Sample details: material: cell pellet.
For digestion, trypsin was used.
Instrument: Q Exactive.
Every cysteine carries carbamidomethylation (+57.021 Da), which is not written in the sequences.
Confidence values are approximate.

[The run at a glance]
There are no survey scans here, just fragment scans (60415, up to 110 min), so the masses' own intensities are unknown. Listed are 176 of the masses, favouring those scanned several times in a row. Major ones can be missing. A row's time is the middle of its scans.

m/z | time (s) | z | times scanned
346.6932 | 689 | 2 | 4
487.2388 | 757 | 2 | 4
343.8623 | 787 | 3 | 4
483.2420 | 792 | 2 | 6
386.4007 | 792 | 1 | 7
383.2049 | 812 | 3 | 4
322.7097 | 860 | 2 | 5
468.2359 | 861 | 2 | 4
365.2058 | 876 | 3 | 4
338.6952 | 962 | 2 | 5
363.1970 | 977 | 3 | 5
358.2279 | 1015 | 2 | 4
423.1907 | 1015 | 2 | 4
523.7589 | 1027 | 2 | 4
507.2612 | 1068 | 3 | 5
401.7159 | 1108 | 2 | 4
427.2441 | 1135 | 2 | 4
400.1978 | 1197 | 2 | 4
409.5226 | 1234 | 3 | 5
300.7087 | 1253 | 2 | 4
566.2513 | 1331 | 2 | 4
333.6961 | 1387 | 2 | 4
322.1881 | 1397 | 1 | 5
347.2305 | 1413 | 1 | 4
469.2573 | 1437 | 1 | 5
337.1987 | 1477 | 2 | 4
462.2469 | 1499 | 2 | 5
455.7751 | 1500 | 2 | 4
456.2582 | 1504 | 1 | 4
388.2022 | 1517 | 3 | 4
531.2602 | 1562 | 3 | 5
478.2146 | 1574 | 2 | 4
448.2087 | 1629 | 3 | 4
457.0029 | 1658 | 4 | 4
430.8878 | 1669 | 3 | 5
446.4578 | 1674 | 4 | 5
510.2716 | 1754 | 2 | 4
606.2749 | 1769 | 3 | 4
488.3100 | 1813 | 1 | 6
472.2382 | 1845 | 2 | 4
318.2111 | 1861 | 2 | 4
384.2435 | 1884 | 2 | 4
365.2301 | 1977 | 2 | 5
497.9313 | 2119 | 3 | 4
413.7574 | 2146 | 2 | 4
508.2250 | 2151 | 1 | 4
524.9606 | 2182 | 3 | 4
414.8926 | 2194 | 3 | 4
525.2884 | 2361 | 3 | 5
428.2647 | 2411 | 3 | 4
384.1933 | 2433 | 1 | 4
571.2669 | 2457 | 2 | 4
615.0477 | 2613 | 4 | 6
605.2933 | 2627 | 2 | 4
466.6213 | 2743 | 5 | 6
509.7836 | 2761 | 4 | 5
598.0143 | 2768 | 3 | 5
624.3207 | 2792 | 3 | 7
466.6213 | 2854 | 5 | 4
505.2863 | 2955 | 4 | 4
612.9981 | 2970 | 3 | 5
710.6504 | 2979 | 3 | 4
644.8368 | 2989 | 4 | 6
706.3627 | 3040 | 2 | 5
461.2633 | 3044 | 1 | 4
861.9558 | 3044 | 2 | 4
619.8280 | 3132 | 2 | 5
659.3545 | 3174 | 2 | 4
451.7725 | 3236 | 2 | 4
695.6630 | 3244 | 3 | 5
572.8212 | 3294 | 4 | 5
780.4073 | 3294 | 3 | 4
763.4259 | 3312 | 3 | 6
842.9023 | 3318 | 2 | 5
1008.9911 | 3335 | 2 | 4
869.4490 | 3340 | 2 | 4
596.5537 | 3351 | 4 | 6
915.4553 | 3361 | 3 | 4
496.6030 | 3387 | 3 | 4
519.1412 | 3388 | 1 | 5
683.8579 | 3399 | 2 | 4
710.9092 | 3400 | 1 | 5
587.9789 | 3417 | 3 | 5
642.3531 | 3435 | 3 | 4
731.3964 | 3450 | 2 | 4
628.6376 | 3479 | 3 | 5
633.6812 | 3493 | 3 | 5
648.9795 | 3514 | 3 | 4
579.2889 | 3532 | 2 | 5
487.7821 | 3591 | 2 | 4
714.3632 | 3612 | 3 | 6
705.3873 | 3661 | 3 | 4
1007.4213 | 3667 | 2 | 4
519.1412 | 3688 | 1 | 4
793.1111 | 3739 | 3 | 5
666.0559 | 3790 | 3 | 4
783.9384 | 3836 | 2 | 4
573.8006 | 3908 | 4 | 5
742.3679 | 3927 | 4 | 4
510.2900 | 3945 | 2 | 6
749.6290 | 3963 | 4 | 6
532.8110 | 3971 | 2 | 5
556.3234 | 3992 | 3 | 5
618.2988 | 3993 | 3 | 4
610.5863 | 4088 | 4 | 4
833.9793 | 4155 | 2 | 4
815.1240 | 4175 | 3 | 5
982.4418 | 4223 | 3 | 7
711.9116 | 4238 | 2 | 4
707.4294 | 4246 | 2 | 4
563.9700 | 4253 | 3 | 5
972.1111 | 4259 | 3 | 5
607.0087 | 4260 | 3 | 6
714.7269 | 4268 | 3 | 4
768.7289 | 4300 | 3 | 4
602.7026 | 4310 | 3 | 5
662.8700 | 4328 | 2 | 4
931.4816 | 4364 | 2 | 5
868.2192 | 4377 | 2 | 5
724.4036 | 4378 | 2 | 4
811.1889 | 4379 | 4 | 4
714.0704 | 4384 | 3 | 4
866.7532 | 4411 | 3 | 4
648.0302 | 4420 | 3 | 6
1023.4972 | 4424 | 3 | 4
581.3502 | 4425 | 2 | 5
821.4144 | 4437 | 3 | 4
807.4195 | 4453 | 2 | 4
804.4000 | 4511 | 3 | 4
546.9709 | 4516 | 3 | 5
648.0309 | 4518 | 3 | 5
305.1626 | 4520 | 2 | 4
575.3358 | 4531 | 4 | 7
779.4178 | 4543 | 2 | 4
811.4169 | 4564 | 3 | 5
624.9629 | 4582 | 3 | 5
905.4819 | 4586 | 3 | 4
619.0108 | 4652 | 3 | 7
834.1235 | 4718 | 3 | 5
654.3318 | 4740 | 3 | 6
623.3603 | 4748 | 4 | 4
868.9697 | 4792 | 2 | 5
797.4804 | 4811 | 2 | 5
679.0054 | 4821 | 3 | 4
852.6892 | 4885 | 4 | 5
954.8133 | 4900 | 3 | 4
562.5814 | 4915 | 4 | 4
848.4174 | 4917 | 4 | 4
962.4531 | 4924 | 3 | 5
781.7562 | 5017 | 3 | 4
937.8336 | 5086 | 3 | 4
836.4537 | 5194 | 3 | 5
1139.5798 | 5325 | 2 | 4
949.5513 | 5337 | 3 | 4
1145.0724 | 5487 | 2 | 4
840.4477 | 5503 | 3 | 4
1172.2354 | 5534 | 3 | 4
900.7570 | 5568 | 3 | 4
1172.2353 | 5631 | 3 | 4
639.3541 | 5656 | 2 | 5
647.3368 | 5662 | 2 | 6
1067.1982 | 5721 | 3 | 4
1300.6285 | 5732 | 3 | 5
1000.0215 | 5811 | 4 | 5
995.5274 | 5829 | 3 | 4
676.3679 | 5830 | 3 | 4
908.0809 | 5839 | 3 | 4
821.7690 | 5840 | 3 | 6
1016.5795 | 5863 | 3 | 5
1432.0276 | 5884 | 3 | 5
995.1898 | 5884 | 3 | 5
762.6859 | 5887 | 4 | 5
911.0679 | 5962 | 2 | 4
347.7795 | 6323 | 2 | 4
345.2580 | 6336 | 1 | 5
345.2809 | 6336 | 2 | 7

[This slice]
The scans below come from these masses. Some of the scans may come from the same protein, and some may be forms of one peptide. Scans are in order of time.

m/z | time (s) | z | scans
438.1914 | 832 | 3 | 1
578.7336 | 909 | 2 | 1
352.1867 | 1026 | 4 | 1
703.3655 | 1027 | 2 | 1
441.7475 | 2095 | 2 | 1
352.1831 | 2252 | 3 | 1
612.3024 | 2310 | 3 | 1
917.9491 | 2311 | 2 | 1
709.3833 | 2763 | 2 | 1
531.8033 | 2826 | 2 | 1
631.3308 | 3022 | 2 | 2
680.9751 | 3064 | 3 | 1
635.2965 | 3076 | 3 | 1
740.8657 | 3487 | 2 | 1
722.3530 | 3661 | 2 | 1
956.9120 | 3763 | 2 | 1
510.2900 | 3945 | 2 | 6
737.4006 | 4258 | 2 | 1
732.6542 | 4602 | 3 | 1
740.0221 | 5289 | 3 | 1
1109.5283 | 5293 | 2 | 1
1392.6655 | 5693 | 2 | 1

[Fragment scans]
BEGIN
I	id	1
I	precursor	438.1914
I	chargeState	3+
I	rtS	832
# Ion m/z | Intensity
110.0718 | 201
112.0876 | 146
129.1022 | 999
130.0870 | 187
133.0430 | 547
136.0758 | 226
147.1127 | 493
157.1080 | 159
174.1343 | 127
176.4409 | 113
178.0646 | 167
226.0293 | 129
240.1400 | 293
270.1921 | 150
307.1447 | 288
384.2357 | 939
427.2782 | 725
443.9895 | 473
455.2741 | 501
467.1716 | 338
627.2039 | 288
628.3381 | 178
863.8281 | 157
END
What it could be:
  RINASGSCCCK, probability 99%
Source protein: Phosphoenolpyruvate carboxykinase [GTP] (pckG, A0A0B7H049, Treponema phagedenis)
Peak labels: {"y1-H2O": 129.1022, "b3": 384.2357, "a4": 427.2782, "Imm-C(cam)": 133.0430, "b4": 455.2741, "y1": 147.1127, "y3": 467.1716, "y2": 307.1447, "y4": 627.2039, "y1-NH3": 130.0870, "b2": 270.1921, "Imm-R-NH3": 112.0876}

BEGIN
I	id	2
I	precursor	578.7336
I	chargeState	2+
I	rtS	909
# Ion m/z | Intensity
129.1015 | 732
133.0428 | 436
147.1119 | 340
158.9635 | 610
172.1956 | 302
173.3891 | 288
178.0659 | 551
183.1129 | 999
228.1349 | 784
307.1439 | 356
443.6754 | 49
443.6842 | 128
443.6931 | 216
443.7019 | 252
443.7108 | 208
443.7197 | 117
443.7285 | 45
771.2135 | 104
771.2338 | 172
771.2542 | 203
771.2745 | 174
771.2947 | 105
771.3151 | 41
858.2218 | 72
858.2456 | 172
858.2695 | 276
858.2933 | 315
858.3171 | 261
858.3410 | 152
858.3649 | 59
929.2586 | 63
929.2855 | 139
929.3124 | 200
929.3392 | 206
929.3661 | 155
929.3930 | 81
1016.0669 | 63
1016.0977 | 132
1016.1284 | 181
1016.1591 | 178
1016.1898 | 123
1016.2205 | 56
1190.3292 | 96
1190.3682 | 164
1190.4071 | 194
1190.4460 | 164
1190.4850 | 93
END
Compared with scan 1, the neutral mass is about 156.10 Da lighter. The peaks in common include scan 1's y1 and y2. Moved by the same mass: that scan's b3 to 228.1349 (b2 here).
What it could be:
  INASGSCCCK, probability 99%
Source protein: Phosphoenolpyruvate carboxykinase [GTP] (pckG, A0A0B7H049, Treponema phagedenis)
Peak labels: {"b2": 228.1349, "y1-H2O": 129.1015, "Imm-C(cam)": 133.0428, "y2": 307.1439, "y1": 147.1119, "y7": 858.2933, "y8": 929.3392, "y6": 771.2542}

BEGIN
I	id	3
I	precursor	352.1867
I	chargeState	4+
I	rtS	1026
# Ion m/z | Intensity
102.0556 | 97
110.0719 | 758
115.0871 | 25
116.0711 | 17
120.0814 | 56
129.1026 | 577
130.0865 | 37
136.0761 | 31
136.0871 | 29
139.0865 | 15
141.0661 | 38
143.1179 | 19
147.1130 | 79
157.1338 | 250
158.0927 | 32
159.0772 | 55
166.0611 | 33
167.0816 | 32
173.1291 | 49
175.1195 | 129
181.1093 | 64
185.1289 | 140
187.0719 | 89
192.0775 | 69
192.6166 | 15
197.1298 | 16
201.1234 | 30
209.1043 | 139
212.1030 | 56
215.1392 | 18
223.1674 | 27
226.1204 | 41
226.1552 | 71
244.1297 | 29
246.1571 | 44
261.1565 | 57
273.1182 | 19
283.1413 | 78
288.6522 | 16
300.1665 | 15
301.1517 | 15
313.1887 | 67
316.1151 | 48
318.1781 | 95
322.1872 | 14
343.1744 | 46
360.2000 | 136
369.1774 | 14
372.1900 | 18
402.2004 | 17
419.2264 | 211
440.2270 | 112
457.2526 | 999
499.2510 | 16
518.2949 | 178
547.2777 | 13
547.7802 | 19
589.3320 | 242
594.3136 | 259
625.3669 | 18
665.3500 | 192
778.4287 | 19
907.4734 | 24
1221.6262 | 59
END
What it could be:
  SPKGEEIAHPNAR, probability 99%
Source protein: Phosphoenolpyruvate carboxykinase [GTP] (pckG, A0A0B7H049, Treponema phagedenis)
Peak labels: {"y4": 457.2526, "Imm-H": 110.0719, "y5": 594.3136, "y6": 665.3500, "internal AH": 209.1043, "y3": 360.2000, "y1": 175.1195, "y12 3+": 440.2270, "Imm-E": 102.0556, "internal GE": 187.0719, "internal PNA": 283.1413, "internal PK": 226.1552, "b3": 313.1887, "internal AH-CO": 181.1093, "y11": 1221.6262, "internal PN": 212.1030, "internal GE-CO": 159.0772, "internal GEE": 316.1151, "y3-NH3": 343.1744, "y2": 246.1571, "b2-H2O": 167.0816, "y1-NH3": 158.0927, "y8": 907.4734, "y7": 778.4287, "b5": 499.2510, "internal IAH": 322.1872, "y10 2+": 547.2777}
Further peaks fit a co-eluting peptide: IAVTGNK (2+), giving y1 147.1130, b2 185.1289, y2 261.1565, y3 318.1781, y4 419.2264, y5 518.2949, y6 589.3320

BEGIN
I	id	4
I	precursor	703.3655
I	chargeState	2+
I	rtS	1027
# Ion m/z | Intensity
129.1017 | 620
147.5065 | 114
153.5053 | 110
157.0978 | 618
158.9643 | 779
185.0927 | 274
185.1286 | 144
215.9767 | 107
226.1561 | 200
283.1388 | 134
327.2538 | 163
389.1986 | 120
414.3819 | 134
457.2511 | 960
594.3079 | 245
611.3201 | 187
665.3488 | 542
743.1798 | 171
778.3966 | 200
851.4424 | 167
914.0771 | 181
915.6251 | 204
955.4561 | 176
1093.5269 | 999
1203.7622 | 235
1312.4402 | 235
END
The same neutral mass as scan 3, at another charge and at about the same time. Recurring here: scan 3's y4, y5 and y6.
What it could be:
  SPKGEEIAHPNAR, probability 90%
Source protein: Phosphoenolpyruvate carboxykinase [GTP] (pckG, A0A0B7H049, Treponema phagedenis)
Peak labels: {"y10": 1093.5269, "y4": 457.2511, "a2": 157.0978, "y6": 665.3488, "b2": 185.0927, "y5": 594.3079, "internal PK": 226.1561, "y11 2+": 611.3201, "internal IA": 185.1286, "internal PNA": 283.1388}

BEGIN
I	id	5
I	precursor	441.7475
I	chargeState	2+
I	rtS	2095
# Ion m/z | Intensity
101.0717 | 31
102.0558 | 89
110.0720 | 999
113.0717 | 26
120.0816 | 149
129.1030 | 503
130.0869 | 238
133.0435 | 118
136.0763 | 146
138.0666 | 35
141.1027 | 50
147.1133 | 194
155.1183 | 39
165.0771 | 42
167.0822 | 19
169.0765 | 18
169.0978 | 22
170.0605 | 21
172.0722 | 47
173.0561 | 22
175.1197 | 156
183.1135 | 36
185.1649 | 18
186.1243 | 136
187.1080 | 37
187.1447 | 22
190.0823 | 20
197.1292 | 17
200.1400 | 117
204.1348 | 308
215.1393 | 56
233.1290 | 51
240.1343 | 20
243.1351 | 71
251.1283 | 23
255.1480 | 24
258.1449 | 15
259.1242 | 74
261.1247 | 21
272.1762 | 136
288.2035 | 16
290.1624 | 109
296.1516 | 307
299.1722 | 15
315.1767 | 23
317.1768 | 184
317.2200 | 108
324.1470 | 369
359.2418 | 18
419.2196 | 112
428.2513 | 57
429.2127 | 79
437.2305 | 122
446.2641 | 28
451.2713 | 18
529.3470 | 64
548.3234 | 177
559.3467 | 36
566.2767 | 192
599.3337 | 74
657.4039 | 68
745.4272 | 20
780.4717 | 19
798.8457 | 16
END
What it could be:
  HWIEIGK, probability 99%
Source protein: Phosphoenolpyruvate carboxykinase [GTP] (pckG, A0A0B7H049, Treponema phagedenis)
Peak labels: {"Imm-H": 110.0720, "y1-H2O": 129.1030, "b2": 324.1470, "y2": 204.1348, "a2": 296.1516, "y1-NH3": 130.0869, "y1": 147.1133, "b4": 566.2767, "y2-H2O": 186.1243, "b3": 437.2305, "b3-H2O": 419.2196, "y3": 317.2200, "Imm-E": 102.0558, "internal WIE": 429.2127, "internal IE": 243.1351, "y4-H2O": 428.2513, "internal IE-CO": 215.1393, "y2-NH3": 187.1080, "y5": 559.3467, "y4": 446.2641, "y6": 745.4272}

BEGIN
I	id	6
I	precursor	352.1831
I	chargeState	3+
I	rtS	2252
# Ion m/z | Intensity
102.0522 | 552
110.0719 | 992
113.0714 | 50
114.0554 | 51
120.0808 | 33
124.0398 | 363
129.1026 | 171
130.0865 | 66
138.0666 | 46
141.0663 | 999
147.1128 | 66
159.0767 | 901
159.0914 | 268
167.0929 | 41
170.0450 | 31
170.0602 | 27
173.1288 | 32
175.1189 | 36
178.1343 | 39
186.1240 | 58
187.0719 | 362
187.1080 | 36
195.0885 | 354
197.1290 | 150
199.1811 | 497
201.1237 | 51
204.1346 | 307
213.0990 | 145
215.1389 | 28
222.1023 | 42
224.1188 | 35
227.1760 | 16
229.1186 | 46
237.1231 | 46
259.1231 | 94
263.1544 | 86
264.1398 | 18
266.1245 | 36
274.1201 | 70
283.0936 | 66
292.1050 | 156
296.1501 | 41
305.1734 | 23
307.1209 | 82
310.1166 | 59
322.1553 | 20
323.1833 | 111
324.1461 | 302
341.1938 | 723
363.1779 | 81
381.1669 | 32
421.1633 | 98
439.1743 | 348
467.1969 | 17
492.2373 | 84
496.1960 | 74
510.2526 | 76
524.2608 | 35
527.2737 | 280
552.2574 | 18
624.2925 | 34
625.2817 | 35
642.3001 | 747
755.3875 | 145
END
What it could be:
  GELIDWHGK, probability 99%
Source protein: Phosphoenolpyruvate carboxykinase [GTP] (pckG, A0A0B7H049, Treponema phagedenis)
Peak labels: {"Imm-H": 110.0719, "a2": 159.0767, "y5": 642.3001, "y3": 341.1938, "internal LI-CO": 199.1811, "b2": 187.0719, "internal HG": 195.0885, "internal DWH": 439.1743, "y2": 204.1346, "internal WH": 324.1461, "y4": 527.2737, "Imm-W": 159.0914, "y1-H2O": 129.1026, "y6": 755.3875, "y3-H2O": 323.1833, "b5-H2O": 510.2526, "internal DWHG": 496.1960, "y1": 147.1128, "y1-NH3": 130.0865, "y2-H2O": 186.1240, "internal ID-CO": 201.1237, "internal ID": 229.1186, "internal HG-CO": 167.0929, "internal WH-CO": 296.1501, "y2-NH3": 187.1080, "y5-H2O": 624.2925, "internal WHG": 381.1669, "internal IDWH": 552.2574, "y4 2+": 264.1398, "internal LI": 227.1760}

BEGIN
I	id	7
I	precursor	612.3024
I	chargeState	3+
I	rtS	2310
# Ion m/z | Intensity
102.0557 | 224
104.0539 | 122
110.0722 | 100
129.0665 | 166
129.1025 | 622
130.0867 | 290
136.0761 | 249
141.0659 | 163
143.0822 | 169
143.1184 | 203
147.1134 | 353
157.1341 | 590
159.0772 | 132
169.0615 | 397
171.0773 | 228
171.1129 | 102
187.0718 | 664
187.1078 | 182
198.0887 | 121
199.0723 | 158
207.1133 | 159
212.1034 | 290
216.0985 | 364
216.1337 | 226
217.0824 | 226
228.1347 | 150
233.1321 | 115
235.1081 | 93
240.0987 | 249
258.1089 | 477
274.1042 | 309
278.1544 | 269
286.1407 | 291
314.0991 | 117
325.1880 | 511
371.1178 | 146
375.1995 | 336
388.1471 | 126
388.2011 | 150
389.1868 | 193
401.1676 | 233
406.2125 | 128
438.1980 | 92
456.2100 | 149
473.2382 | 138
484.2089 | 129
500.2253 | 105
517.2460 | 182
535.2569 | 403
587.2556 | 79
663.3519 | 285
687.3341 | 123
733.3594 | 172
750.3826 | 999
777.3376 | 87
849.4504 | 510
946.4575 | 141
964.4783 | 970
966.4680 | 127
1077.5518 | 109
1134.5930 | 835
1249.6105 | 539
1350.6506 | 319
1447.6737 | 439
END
What it could be:
  EGAINTDGLDVSKEQMK, probability 99%
Source protein: Phosphoenolpyruvate carboxykinase [GTP] (pckG, A0A0B7H049, Treponema phagedenis)
Peak labels: {"y6": 750.3826, "y8": 964.4783, "y10": 1134.5930, "b2": 187.0718, "y1-H2O": 129.1025, "y11": 1249.6105, "y7": 849.4504, "b3": 258.1089, "y13-NH3": 1447.6737, "y4": 535.2569, "b2-H2O": 169.0615, "internal NT": 216.0985, "y1": 147.1134, "y12": 1350.6506, "internal TDG": 274.1042, "internal DGL": 286.1407, "y1-NH3": 130.0867, "y5": 663.3519, "y2": 278.1544, "b3-H2O": 240.0987, "internal DGLD": 401.1676, "internal TD": 217.0824, "internal SK": 216.1337, "a1": 102.0557, "internal GL-CO": 143.1184, "y3-NH3": 389.1868, "y4-H2O": 517.2460, "internal VS": 187.1078, "y6-NH3": 733.3594, "internal GA": 129.0665, "internal TD-H2O": 199.0723, "y3-H2O": 388.2011, "internal IN": 228.1347, "internal SKEQ": 473.2382, "a2": 159.0772, "y3": 406.2125, "internal NTDG": 388.1471, "Imm-M": 104.0539, "internal NT-H2O": 198.0887, "y9": 1077.5518, "internal GL": 171.1129}

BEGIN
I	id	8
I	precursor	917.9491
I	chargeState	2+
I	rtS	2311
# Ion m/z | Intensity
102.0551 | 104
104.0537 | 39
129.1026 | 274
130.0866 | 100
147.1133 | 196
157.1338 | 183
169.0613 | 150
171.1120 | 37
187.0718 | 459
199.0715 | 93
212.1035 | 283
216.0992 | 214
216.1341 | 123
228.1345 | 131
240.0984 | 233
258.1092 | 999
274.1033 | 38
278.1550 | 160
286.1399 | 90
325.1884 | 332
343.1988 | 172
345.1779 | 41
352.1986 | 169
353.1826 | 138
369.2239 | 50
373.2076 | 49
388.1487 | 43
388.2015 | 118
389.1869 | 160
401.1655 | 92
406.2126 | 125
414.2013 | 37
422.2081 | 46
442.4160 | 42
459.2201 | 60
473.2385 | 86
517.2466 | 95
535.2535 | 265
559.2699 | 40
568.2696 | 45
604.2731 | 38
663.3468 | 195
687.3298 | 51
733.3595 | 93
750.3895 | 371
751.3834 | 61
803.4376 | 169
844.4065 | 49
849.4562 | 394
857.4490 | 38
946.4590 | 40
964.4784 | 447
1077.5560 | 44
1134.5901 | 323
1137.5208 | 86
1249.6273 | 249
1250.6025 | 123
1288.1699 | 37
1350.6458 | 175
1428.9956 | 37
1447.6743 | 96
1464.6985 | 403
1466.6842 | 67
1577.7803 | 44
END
Same neutral mass as scan 7, in a different charge state and at about the same time. Recurring here: that scan's y5, y6, y7, y8, y9, y10, y11 and y12.
What it could be:
  EGAINTDGLDVSKEQMK, probability 99%
Source protein: Phosphoenolpyruvate carboxykinase [GTP] (pckG, A0A0B7H049, Treponema phagedenis)
Peak labels: {"b3": 258.1092, "b2": 187.0718, "y8": 964.4784, "y13": 1464.6985, "y7": 849.4562, "y6": 750.3895, "y10": 1134.5901, "y1-H2O": 129.1026, "y4": 535.2535, "y11": 1249.6273, "b3-H2O": 240.0984, "internal NT": 216.0992, "y1": 147.1133, "y5": 663.3468, "y12": 1350.6458, "y2": 278.1550, "y3-NH3": 389.1869, "b2-H2O": 169.0613, "b4-H2O": 353.1826, "internal IN": 228.1345, "y3": 406.2126, "internal SK": 216.1341, "y3-H2O": 388.2015, "a1": 102.0551, "y1-NH3": 130.0866, "y13-NH3": 1447.6743, "y4-H2O": 517.2466, "y6-NH3": 733.3595, "internal DGLD": 401.1655, "internal DGL": 286.1399, "internal SKEQ": 473.2385, "y16-H2O 2+": 844.4065, "b6-H2O": 568.2696, "y14": 1577.7803, "y9": 1077.5560, "internal NTDG": 388.1487, "internal SKE": 345.1779, "y8-H2O": 946.4590, "Imm-M": 104.0537, "internal TDG": 274.1033, "internal GL": 171.1120}

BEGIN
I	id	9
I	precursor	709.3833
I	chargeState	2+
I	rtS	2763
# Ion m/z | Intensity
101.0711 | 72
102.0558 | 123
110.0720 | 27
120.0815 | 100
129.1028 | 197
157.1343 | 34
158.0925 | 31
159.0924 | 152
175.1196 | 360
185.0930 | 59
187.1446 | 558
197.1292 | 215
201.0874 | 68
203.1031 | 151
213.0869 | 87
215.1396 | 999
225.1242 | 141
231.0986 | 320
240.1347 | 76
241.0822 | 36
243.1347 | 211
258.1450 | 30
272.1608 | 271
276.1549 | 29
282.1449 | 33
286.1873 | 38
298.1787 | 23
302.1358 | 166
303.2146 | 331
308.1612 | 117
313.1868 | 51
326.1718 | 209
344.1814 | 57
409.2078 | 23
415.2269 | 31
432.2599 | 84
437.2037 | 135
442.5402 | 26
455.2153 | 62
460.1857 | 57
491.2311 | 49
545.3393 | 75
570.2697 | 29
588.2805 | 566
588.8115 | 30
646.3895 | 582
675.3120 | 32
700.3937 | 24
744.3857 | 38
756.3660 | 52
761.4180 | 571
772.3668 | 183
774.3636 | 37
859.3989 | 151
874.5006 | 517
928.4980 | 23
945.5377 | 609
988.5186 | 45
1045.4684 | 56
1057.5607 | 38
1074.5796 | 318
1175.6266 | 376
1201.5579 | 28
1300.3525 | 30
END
What it could be:
  ELTEALDTLEKR, probability 99%
Source protein: Phosphoenolpyruvate carboxykinase [GTP] (pckG, A0A0B7H049, Treponema phagedenis)
Peak labels: {"a2": 215.1396, "y8": 945.5377, "y5": 646.3895, "y6": 761.4180, "y7": 874.5006, "y10": 1175.6266, "y1": 175.1196, "y2": 303.2146, "internal TE": 231.0986, "y9": 1074.5796, "b2": 243.1347, "b3-H2O": 326.1718, "b7": 772.3668, "internal TEA": 302.1358, "internal TE-CO": 203.1031, "b2-H2O": 225.1242, "a1": 102.0558, "internal TE-H2O": 213.0869, "y3": 432.2599, "internal EK-H2O": 240.1347, "y4": 545.3393, "internal EA": 201.0874, "b4-H2O": 455.2153, "b3": 344.1814, "y9-NH3": 1057.5607, "y6-NH3": 744.3857, "y2-NH3": 286.1873, "y3-NH3": 415.2269, "y1-NH3": 158.0925, "internal EK": 258.1450}

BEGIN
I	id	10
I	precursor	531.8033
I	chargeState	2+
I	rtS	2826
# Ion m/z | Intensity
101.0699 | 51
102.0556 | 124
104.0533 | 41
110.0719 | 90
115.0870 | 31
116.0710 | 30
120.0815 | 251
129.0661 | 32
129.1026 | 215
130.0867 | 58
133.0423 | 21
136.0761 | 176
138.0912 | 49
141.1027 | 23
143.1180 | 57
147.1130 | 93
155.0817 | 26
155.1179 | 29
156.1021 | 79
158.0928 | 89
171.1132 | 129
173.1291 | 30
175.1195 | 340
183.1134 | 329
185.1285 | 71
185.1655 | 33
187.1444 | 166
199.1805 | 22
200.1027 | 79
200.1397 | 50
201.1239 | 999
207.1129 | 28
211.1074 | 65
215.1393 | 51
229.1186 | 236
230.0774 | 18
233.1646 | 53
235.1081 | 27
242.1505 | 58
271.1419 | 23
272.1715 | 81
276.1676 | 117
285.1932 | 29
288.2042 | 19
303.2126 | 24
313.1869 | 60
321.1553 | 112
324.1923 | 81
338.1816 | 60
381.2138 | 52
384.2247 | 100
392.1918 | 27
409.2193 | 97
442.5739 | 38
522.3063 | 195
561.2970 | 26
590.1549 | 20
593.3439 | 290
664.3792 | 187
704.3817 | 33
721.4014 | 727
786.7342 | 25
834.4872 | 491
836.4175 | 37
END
What it could be:
  EVLGAALAYR, probability 99%
Source protein: ABC transporter, solute-binding protein (FUT82_00675, A0A0B7GUI3, Treponema phagedenis)
Peak labels: {"a2": 201.1239, "y7": 721.4014, "y8": 834.4872, "y1": 175.1195, "y5": 593.3439, "b2": 229.1186, "y4": 522.3063, "y6": 664.3792, "Imm-Y": 136.0761, "internal LG": 171.1132, "a1": 102.0556, "y2-NH3": 321.1553, "y3": 409.2193, "y1-NH3": 158.0928, "b3-H2O": 324.1923, "internal GAA": 200.1027, "internal AL": 185.1285, "b2-H2O": 211.1074, "internal LGAA": 313.1869, "y2": 338.1816, "internal LGA": 242.1505, "internal LG-CO": 143.1180, "b4-H2O": 381.2138, "internal GA-CO": 101.0699, "y7-NH3": 704.3817, "internal GA": 129.0661, "internal AY-CO": 207.1129, "y3-NH3": 392.1918, "internal AY": 235.1081}

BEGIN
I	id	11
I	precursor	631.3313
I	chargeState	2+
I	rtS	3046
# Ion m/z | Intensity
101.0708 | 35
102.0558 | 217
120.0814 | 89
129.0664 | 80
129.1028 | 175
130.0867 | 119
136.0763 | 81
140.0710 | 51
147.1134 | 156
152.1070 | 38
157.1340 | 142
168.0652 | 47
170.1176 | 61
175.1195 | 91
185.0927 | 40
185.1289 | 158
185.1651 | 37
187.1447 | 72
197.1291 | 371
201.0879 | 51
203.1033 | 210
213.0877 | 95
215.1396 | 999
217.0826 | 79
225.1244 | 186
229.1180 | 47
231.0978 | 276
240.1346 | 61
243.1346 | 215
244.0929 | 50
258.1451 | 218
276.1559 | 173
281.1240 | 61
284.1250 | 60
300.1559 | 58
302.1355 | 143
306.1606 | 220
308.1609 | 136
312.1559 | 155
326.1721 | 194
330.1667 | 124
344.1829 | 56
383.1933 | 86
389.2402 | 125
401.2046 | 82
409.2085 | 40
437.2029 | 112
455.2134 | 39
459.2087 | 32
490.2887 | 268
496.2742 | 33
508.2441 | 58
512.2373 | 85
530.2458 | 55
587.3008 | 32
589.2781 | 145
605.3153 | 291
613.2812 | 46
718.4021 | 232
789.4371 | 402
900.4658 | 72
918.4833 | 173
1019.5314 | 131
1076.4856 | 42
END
Compared with scan 9, the neutral mass is about 156.10 Da lighter. Shared peaks include scan 9's b2 and b3. Shifted by that mass: that scan's y2 to 147.1134 (y1 here), y3 to 276.1559 (y2 here), y4 to 389.2402 (y3 here), y5 to 490.2887 (y4 here), y6 to 605.3153 (y5 here).
What it could be:
  ELTEALDTLEK, probability 99%
Source protein: Phosphoenolpyruvate carboxykinase [GTP] (pckG, A0A0B7H049, Treponema phagedenis)
Peak labels: {"a2": 215.1396, "y7": 789.4371, "y5": 605.3153, "internal TE": 231.0978, "y4": 490.2887, "y6": 718.4021, "y2-H2O": 258.1451, "a1": 102.0558, "b2": 243.1346, "internal TE-CO": 203.1033, "b3-H2O": 326.1721, "b2-H2O": 225.1244, "y1-H2O": 129.1028, "y8": 918.4833, "y2": 276.1559, "internal AL": 185.1289, "y1": 147.1134, "internal LDT-H2O": 312.1559, "internal TEA": 302.1355, "internal AL-CO": 157.1340, "y9": 1019.5314, "y3": 389.2402, "internal LDT": 330.1667, "y1-NH3": 130.0867, "internal TE-H2O": 213.0877, "internal ALDT": 401.2046, "internal DT": 217.0826, "y8-H2O": 900.4658, "internal TEA-H2O": 284.1250, "internal ALD": 300.1559, "b3": 344.1829, "internal EA": 201.0879, "internal LD": 229.1180, "b4-H2O": 455.2134, "y5-H2O": 587.3008, "internal DTLE": 459.2087}

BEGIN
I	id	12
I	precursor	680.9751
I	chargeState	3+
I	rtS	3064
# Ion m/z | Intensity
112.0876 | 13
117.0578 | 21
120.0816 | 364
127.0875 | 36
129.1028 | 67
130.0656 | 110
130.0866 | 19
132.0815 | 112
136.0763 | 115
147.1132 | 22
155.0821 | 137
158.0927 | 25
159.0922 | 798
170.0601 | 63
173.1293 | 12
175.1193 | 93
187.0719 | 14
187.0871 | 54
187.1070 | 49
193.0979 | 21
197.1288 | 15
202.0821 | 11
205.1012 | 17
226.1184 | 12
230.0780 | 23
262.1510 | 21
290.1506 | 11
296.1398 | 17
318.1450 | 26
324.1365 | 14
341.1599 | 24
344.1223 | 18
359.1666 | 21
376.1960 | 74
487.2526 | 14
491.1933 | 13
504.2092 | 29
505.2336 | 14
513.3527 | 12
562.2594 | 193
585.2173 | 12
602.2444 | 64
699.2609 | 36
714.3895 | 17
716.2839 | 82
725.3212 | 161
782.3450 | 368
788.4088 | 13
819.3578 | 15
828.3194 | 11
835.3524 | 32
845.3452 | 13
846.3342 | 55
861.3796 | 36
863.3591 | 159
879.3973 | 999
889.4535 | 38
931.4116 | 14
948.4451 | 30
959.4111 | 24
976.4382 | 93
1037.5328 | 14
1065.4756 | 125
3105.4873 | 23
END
What it could be:
  KDENDNFIWPGYGENSR, probability 99%
Source protein: Phosphoenolpyruvate carboxykinase [GTP] (pckG, A0A0B7H049, Treponema phagedenis)
Peak labels: {"y8": 879.3973, "Imm-W": 159.0922, "y7": 782.3450, "Imm-F": 120.0816, "y5": 562.2594, "y6": 725.3212, "b7": 863.3591, "internal PG": 155.0821, "y9": 1065.4756, "Imm-Y": 136.0763, "y1": 175.1193, "b8": 976.4382, "b6": 716.2839, "y3": 376.1960, "b5": 602.2444, "b7-NH3": 846.3342, "b3 2+": 187.0871, "b6-NH3": 699.2609, "y8-H2O": 861.3796, "internal PG-CO": 127.0875, "a8": 948.4451, "internal PGYGE": 504.2092, "internal PGY": 318.1450, "y1-NH3": 158.0927, "b8-NH3": 959.4111, "internal WPG": 341.1599, "internal ND": 230.0780, "y3-NH3": 359.1666, "y2": 262.1510, "internal NDN": 344.1223, "y4": 505.2336, "internal GE": 187.0719, "b7-H2O": 845.3452, "Imm-R-NH3": 112.0876, "b5-NH3": 585.2173, "b2-H2O": 226.1184, "internal NS": 202.0821}

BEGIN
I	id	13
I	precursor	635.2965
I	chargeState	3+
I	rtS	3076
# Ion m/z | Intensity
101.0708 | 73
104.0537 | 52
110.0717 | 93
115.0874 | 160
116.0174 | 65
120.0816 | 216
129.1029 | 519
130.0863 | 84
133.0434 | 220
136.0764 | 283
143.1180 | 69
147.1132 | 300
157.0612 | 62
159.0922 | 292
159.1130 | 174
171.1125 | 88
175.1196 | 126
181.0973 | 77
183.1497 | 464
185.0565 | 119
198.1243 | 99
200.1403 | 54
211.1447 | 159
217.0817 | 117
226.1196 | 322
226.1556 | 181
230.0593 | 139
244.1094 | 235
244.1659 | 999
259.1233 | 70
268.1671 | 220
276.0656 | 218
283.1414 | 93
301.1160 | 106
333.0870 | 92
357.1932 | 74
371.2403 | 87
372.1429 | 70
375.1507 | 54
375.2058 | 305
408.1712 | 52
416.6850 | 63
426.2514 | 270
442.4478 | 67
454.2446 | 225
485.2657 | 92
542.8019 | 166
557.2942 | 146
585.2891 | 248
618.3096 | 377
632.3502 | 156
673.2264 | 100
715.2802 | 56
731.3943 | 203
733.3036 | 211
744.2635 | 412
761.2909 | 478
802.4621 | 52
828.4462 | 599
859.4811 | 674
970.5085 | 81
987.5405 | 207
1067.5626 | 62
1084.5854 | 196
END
What it could be:
  CDGKDNAVDTPIGWMPK, probability 99%
Source protein: Phosphoenolpyruvate carboxykinase [GTP] (pckG, A0A0B7H049, Treponema phagedenis)
Peak labels: {"y2": 244.1659, "y7": 828.4462, "y1-H2O": 129.1029, "b7": 761.2909, "b7-NH3": 744.2635, "y5": 618.3096, "y3": 375.2058, "y1": 147.1132, "Imm-W": 159.0922, "internal PIGWM": 585.2891, "internal PIGW": 454.2446, "a1": 133.0434, "internal PIG": 268.1671, "b2": 276.0656, "y6": 731.3943, "y2-H2O": 226.1556, "internal DNA": 301.1160, "b6-NH3": 673.2264, "b3": 333.0870, "y1-NH3": 130.0863, "internal IGW": 357.1932, "b7-H2O 2+": 372.1429, "internal GWM": 375.1507, "Imm-M": 104.0537}

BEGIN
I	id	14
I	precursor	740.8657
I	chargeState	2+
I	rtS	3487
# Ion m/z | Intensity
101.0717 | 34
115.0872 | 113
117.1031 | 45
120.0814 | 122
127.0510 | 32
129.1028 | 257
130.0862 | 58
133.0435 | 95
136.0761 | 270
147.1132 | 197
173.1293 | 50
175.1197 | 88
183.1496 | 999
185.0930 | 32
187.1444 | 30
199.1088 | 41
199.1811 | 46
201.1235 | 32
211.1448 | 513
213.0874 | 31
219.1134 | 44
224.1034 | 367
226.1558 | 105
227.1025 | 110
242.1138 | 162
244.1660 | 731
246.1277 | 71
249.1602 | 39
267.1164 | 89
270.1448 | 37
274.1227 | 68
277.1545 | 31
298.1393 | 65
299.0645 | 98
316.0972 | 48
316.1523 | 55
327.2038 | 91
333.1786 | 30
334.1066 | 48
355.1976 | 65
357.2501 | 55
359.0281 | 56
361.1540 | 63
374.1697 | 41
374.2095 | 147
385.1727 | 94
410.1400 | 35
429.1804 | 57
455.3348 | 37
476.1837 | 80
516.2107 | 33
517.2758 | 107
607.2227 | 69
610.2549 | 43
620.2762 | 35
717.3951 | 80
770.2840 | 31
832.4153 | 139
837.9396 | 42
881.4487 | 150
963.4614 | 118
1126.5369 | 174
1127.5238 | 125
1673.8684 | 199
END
What it could be:
  GSPLYMDSLCIPK, probability 99%
Source protein: ABC transporter, solute-binding protein (FUT82_00675, A0A0B7GUI3, Treponema phagedenis)
Peak labels: {"y2": 244.1660, "b3-H2O": 224.1034, "Imm-Y": 136.0761, "y1-H2O": 129.1028, "y1": 147.1132, "y9": 1126.5369, "b3": 242.1138, "internal PLY": 374.2095, "y7": 832.4153, "y8": 963.4614, "y4": 517.2758, "y2-H2O": 226.1558, "Imm-C(cam)": 133.0435, "a4": 327.2038, "y6": 717.3951, "internal DSLC": 476.1837, "internal DSL-H2O": 298.1393, "b4": 355.1976, "internal SLC": 361.1540, "y1-NH3": 130.0862, "y3": 357.2501, "internal DSL": 316.1523, "internal MDS": 334.1066, "internal MDS-H2O": 316.0972, "internal YMD": 410.1400, "internal PLYMD": 620.2762, "b2-H2O": 127.0510}

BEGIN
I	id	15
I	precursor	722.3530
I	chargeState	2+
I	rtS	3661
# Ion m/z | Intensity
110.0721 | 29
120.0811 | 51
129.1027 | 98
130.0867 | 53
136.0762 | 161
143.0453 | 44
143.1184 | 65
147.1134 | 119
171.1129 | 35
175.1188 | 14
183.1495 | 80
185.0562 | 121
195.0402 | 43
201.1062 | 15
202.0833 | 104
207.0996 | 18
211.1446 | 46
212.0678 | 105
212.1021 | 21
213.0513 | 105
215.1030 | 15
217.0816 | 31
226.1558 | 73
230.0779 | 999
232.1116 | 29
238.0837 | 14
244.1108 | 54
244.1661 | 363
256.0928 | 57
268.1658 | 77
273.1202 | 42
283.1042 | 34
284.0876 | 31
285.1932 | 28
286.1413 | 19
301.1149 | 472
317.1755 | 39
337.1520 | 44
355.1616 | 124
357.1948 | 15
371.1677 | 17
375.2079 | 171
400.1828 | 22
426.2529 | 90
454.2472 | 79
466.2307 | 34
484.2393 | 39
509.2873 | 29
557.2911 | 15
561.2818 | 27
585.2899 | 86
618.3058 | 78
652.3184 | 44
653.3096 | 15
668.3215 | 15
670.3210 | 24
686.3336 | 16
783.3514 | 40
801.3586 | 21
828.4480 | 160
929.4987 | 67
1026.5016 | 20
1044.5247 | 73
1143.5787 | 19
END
Against scan 13, the neutral mass is about 460.18 Da lighter. The peaks in common include that scan's y1, y2, y3, y5 and y7. Moved by the same mass: that scan's b7 to 301.1149 (b3 here).
What it could be:
  DNAVDTPIGWMPK, probability 99%
Source protein: Phosphoenolpyruvate carboxykinase [GTP] (pckG, A0A0B7H049, Treponema phagedenis)
Peak labels: {"b2": 230.0779, "b3": 301.1149, "y2": 244.1661, "y3": 375.2079, "y7": 828.4480, "y1": 147.1134, "b2-H2O": 212.0678, "b2-NH3": 213.0513, "a2": 202.0833, "y1-H2O": 129.1027, "internal PIGWM": 585.2899, "internal PI-CO": 183.1495, "internal PIGW": 454.2472, "y5": 618.3058, "internal PIG": 268.1658, "y9": 1044.5247, "y2-H2O": 226.1558, "y8": 929.4987, "internal AV-CO": 143.1184, "internal GW": 244.1108, "y1-NH3": 130.0867, "internal PI": 211.1446, "a3": 273.1202, "internal AV": 171.1129, "b3-H2O": 283.1042, "b3-NH3": 284.0876, "internal DT": 217.0816, "y4": 561.2818, "b4": 400.1828, "y9-H2O": 1026.5016, "internal AVD": 286.1413, "y10": 1143.5787, "internal VD": 215.1030, "y3-H2O": 357.1948}

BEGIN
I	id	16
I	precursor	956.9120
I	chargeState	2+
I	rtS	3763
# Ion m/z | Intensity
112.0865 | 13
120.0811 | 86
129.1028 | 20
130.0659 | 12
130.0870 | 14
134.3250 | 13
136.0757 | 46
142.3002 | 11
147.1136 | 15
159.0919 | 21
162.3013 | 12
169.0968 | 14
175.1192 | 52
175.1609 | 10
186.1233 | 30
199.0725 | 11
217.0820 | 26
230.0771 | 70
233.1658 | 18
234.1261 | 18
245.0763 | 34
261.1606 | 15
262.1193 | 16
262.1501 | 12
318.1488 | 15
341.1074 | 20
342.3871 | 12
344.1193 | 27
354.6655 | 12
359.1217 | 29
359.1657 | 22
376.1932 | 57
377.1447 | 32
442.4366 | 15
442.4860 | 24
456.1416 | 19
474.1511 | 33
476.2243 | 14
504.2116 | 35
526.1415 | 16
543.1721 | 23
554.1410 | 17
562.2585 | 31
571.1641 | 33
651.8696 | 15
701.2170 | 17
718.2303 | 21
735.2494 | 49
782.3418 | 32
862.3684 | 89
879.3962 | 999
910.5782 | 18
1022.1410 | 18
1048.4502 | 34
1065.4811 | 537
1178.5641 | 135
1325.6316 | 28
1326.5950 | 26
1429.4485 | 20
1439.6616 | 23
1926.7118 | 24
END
Relative to scan 12, this peptide measures about 128.09 Da lighter. The peaks in common include that scan's y1, y2, y3, y5, y7, y8 and y9. Moved by the same mass: that scan's b5 to 474.1511 (b4 here), b7 to 735.2494 (b6 here).
What it could be:
  DENDNFIWPGYGENSR, probability 99%
Source protein: Phosphoenolpyruvate carboxykinase [GTP] (pckG, A0A0B7H049, Treponema phagedenis)
Peak labels: {"y8": 879.3962, "y9": 1065.4811, "y10": 1178.5641, "y8-NH3": 862.3684, "Imm-F": 120.0811, "internal ND": 230.0771, "y3": 376.1932, "y1": 175.1192, "b6": 735.2494, "Imm-Y": 136.0757, "internal PGYGE": 504.2116, "b2": 245.0763, "y9-NH3": 1048.4502, "b5-NH3": 571.1641, "b4": 474.1511, "y7": 782.3418, "internal DNF": 377.1447, "y5": 562.2585, "b3": 359.1217, "y11": 1325.6316, "internal NDN": 344.1193, "a2": 217.0820, "y12": 1439.6616, "y3-NH3": 359.1657, "b6-NH3": 718.2303, "Imm-W": 159.0919, "b3-H2O": 341.1074, "b4-H2O": 456.1416, "internal FI-CO": 233.1658, "internal NF-CO": 234.1261, "internal NF": 262.1193, "internal FI": 261.1606, "Imm-R-NH3": 112.0865, "y2": 262.1501}

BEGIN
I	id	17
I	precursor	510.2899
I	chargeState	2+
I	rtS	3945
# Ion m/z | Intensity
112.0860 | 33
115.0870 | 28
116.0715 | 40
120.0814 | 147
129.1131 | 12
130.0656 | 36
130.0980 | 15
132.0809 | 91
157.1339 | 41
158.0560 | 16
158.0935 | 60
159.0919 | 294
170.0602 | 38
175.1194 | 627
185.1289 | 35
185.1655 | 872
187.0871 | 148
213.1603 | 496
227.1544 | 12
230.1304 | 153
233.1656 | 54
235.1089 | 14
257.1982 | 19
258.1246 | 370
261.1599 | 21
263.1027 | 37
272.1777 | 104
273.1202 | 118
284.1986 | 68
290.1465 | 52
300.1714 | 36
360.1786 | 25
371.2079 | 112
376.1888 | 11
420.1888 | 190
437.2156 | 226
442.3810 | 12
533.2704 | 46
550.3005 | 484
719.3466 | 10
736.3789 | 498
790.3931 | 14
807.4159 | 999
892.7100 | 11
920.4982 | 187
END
What it could be:
  VLAWIFDR, probability 99%
Source protein: Phosphoenolpyruvate carboxykinase [GTP] (pckG, A0A0B7H049, Treponema phagedenis)
Peak labels: {"y6": 807.4159, "a2": 185.1655, "y1": 175.1194, "y5": 736.3789, "b2": 213.1603, "y4": 550.3005, "internal AW": 258.1246, "Imm-W": 159.0919, "y3": 437.2156, "y3-NH3": 420.1888, "y7": 920.4982, "internal AW-CO": 230.1304, "Imm-F": 120.0814, "y2-NH3": 273.1202, "internal LAW": 371.2079, "internal WI-CO": 272.1777, "b3": 284.1986, "y1-NH3": 158.0935, "internal IF-CO": 233.1656, "y2": 290.1465, "y4-NH3": 533.2704, "internal LA-CO": 157.1339, "internal FD": 263.1027, "internal WI": 300.1714, "internal LA": 185.1289, "Imm-R-NH3": 112.0860, "y5-NH3 2+": 360.1786, "internal IF": 261.1599, "y6-NH3": 790.3931, "internal FD-CO": 235.1089, "Imm-R": 129.1131, "internal IFD": 376.1888, "y5-NH3": 719.3466}

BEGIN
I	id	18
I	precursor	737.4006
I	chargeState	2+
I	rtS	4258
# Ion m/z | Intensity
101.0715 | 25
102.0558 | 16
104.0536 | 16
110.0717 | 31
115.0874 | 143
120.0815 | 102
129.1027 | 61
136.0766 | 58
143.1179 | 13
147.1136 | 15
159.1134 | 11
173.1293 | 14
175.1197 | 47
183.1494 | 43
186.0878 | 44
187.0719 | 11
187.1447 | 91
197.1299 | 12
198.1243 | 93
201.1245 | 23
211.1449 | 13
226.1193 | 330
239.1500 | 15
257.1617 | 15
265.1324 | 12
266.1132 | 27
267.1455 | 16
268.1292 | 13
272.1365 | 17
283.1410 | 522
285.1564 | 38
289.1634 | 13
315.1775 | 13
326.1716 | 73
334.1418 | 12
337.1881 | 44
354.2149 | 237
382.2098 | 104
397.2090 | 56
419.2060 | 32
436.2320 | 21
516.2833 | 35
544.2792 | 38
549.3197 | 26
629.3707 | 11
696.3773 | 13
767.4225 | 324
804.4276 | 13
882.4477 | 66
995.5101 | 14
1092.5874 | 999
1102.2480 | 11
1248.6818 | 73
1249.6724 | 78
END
What it could be:
  PQGVPIDAFLFGGR, probability 99%
Source protein: Phosphoenolpyruvate carboxykinase [GTP] (pckG, A0A0B7H049, Treponema phagedenis)
Peak labels: {"y10": 1092.5874, "b3": 283.1410, "b2": 226.1193, "y7": 767.4225, "a4": 354.2149, "b4": 382.2098, "Imm-F": 120.0815, "a2": 198.1243, "y12": 1248.6818, "internal PID": 326.1716, "y8": 882.4477, "internal PIDA": 397.2090, "y1": 175.1197, "internal QG": 186.0878, "internal PI-CO": 183.1494, "internal QGV": 285.1564, "internal PIDAF": 544.2792, "y4-NH3": 419.2060, "b3-NH3": 266.1132, "y5": 549.3197, "Imm-Q": 101.0715, "y4": 436.2320, "y3-NH3": 272.1365, "internal PI": 211.1449, "y3": 289.1634, "internal VP": 197.1299, "b3-H2O": 265.1324, "internal DAF": 334.1418, "internal DA": 187.0719}

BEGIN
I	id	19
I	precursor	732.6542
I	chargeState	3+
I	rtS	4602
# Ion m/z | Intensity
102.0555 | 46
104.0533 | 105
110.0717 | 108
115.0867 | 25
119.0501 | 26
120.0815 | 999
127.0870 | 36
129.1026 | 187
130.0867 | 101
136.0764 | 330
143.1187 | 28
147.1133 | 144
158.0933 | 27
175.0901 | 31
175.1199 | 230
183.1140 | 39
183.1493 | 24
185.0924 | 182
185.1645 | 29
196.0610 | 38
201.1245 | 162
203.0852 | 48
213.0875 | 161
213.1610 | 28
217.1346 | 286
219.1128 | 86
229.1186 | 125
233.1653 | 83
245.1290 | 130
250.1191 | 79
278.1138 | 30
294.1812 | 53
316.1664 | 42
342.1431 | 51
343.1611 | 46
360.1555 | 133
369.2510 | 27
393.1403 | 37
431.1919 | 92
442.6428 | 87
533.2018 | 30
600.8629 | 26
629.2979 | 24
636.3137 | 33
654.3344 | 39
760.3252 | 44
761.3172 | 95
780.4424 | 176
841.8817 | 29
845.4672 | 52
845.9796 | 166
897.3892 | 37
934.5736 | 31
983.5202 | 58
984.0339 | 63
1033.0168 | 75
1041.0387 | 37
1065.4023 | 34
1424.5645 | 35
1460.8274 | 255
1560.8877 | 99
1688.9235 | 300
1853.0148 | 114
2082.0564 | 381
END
What it could be:
  DPFAMLPFCGYHMGDYFK, probability 99%
Source protein: Phosphoenolpyruvate carboxykinase [GTP] (pckG, A0A0B7H049, Treponema phagedenis)
Peak labels: {"Imm-F": 120.0815, "Imm-Y": 136.0764, "y1-H2O": 129.1026, "a2": 185.0924, "b2": 213.0875, "y1": 147.1133, "b3": 360.1555, "Imm-H": 110.0717, "Imm-M": 104.0533, "y1-NH3": 130.0867, "y12 2+": 761.3172, "b4": 431.1919, "y2": 294.1812, "b3-H2O": 342.1431, "y6": 760.3252, "internal PFA": 316.1664, "y7": 897.3892, "y11": 1424.5645, "y5": 629.2979}

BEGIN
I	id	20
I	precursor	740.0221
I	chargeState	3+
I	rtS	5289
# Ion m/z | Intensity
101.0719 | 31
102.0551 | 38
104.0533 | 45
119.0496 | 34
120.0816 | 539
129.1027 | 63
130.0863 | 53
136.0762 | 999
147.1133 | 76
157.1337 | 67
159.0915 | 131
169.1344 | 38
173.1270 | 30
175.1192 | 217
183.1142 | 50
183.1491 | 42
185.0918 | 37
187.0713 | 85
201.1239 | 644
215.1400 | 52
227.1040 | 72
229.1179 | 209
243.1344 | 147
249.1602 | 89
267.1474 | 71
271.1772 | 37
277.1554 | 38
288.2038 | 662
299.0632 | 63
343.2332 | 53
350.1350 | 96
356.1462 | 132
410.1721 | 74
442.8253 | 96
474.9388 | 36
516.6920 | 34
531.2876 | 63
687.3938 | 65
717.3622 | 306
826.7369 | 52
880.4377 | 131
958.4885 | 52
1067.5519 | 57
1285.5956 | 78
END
What it could be:
  DLGEYLEIYNQYWQDIR, probability 90%
Source protein: ABC transporter, solute-binding protein (FUT82_00675, A0A0B7GUI3, Treponema phagedenis)
Peak labels: {"Imm-Y": 136.0762, "y2": 288.2038, "a2": 201.1239, "y5": 717.3622, "y1": 175.1192, "b2": 229.1179, "internal LE": 243.1344, "y6": 880.4377, "Imm-W": 159.0915, "internal GEY": 350.1350, "internal YL-CO": 249.1602, "internal GE": 187.0713, "y9": 1285.5956, "y4": 531.2876, "internal LE-CO": 215.1400, "internal YL": 277.1554, "Imm-E": 102.0551, "y2-NH3": 271.1772, "Imm-Q": 101.0719}

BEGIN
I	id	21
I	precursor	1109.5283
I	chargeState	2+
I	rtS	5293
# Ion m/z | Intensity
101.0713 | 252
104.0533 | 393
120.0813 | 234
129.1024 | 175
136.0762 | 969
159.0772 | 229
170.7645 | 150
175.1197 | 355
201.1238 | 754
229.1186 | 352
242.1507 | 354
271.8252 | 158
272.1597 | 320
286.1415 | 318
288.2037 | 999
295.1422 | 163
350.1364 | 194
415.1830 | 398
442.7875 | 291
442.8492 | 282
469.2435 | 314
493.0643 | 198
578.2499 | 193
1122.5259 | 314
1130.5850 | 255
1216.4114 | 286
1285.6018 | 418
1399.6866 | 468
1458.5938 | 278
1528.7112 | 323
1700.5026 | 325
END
The same neutral mass as scan 20, at another charge and at about the same time. Shared peaks include that scan's b2, y1, y2 and y9.
What it could be:
  DLGEYLEIYNQYWQDIR, probability 99%
Source protein: ABC transporter, solute-binding protein (FUT82_00675, A0A0B7GUI3, Treponema phagedenis)
Peak labels: {"y2": 288.2037, "Imm-Y": 136.0762, "a2": 201.1238, "y9": 1285.6018, "b4": 415.1830, "y1": 175.1197, "b2": 229.1186, "b3": 286.1415, "y8": 1122.5259, "Imm-Q": 101.0713, "internal GEY": 350.1364, "b5": 578.2499}

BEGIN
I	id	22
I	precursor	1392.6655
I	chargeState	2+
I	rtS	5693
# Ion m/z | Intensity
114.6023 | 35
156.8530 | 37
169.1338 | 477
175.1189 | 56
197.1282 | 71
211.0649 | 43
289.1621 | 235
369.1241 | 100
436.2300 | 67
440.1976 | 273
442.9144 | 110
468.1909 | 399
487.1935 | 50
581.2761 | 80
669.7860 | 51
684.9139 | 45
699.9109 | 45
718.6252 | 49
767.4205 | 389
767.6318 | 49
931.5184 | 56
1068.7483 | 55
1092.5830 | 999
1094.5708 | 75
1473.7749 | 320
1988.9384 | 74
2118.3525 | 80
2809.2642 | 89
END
Compared with scan 18, the neutral mass is about 1310.53 Da heavier. The peaks in common include scan 18's y1, y3, y4, y7 and y10.
What it could be:
  (pyro)-QCPVIADNWEDPQGVPIDAFLFGGR, probability 90%
Source protein: Phosphoenolpyruvate carboxykinase [GTP] (pckG, A0A0B7H049, Treponema phagedenis)
Peak labels: {"y10": 1092.5830, "internal PV-CO": 169.1338, "b4": 468.1909, "y7": 767.4205, "y14": 1473.7749, "a4": 440.1976, "y3": 289.1621, "b3": 369.1241, "b5": 581.2761, "internal PV": 197.1282, "y4": 436.2300, "y1": 175.1189, "internal ADNW": 487.1935}

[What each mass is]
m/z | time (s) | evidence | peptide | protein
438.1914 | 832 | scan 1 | RINASGSCCCK | pckG
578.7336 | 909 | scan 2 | INASGSCCCK | pckG
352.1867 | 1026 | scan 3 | SPKGEEIAHPNAR | pckG
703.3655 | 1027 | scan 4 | SPKGEEIAHPNAR | pckG
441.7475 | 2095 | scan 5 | HWIEIGK | pckG
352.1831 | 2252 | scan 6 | GELIDWHGK | pckG
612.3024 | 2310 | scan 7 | EGAINTDGLDVSKEQMK | pckG
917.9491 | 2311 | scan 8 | EGAINTDGLDVSKEQMK | pckG
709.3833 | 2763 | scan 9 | ELTEALDTLEKR | pckG
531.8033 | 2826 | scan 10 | EVLGAALAYR | ABC transporter, solute-binding protein (A0A0B7GUI3)
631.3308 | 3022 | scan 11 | ELTEALDTLEK | pckG
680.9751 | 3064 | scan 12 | KDENDNFIWPGYGENSR | pckG
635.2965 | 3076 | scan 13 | CDGKDNAVDTPIGWMPK | pckG
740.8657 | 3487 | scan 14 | GSPLYMDSLCIPK | ABC transporter, solute-binding protein (A0A0B7GUI3)
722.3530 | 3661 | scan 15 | DNAVDTPIGWMPK | pckG
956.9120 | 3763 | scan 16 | DENDNFIWPGYGENSR | pckG
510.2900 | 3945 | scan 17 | VLAWIFDR | pckG
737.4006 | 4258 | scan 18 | PQGVPIDAFLFGGR | pckG
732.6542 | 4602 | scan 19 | DPFAMLPFCGYHMGDYFK | pckG
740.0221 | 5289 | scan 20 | DLGEYLEIYNQYWQDIR | ABC transporter, solute-binding protein (A0A0B7GUI3)
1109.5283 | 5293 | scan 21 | DLGEYLEIYNQYWQDIR | ABC transporter, solute-binding protein (A0A0B7GUI3)
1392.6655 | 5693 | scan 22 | (pyro)-QCPVIADNWEDPQGVPIDAFLFGGR | pckG

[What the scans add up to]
- Scans 1, 2, 3, 4, 5, 6, 7, 8, 9, 11, 12, 13, 15, 16, 17, 18, 19 and 22: 16 peptides of Phosphoenolpyruvate carboxykinase [GTP] (pckG, A0A0B7H049, Treponema phagedenis). These scans cover residues 357-365, 375-387, 394-418, 461-485, 503-561 and 593-614 of its 615 residues.
- Scans 10, 14, 20 and 21: 3 peptides of ABC transporter, solute-binding protein (FUT82_00675, A0A0B7GUI3, Treponema phagedenis). These scans cover residues 170-179, 254-266 and 327-343 of its 346 residues.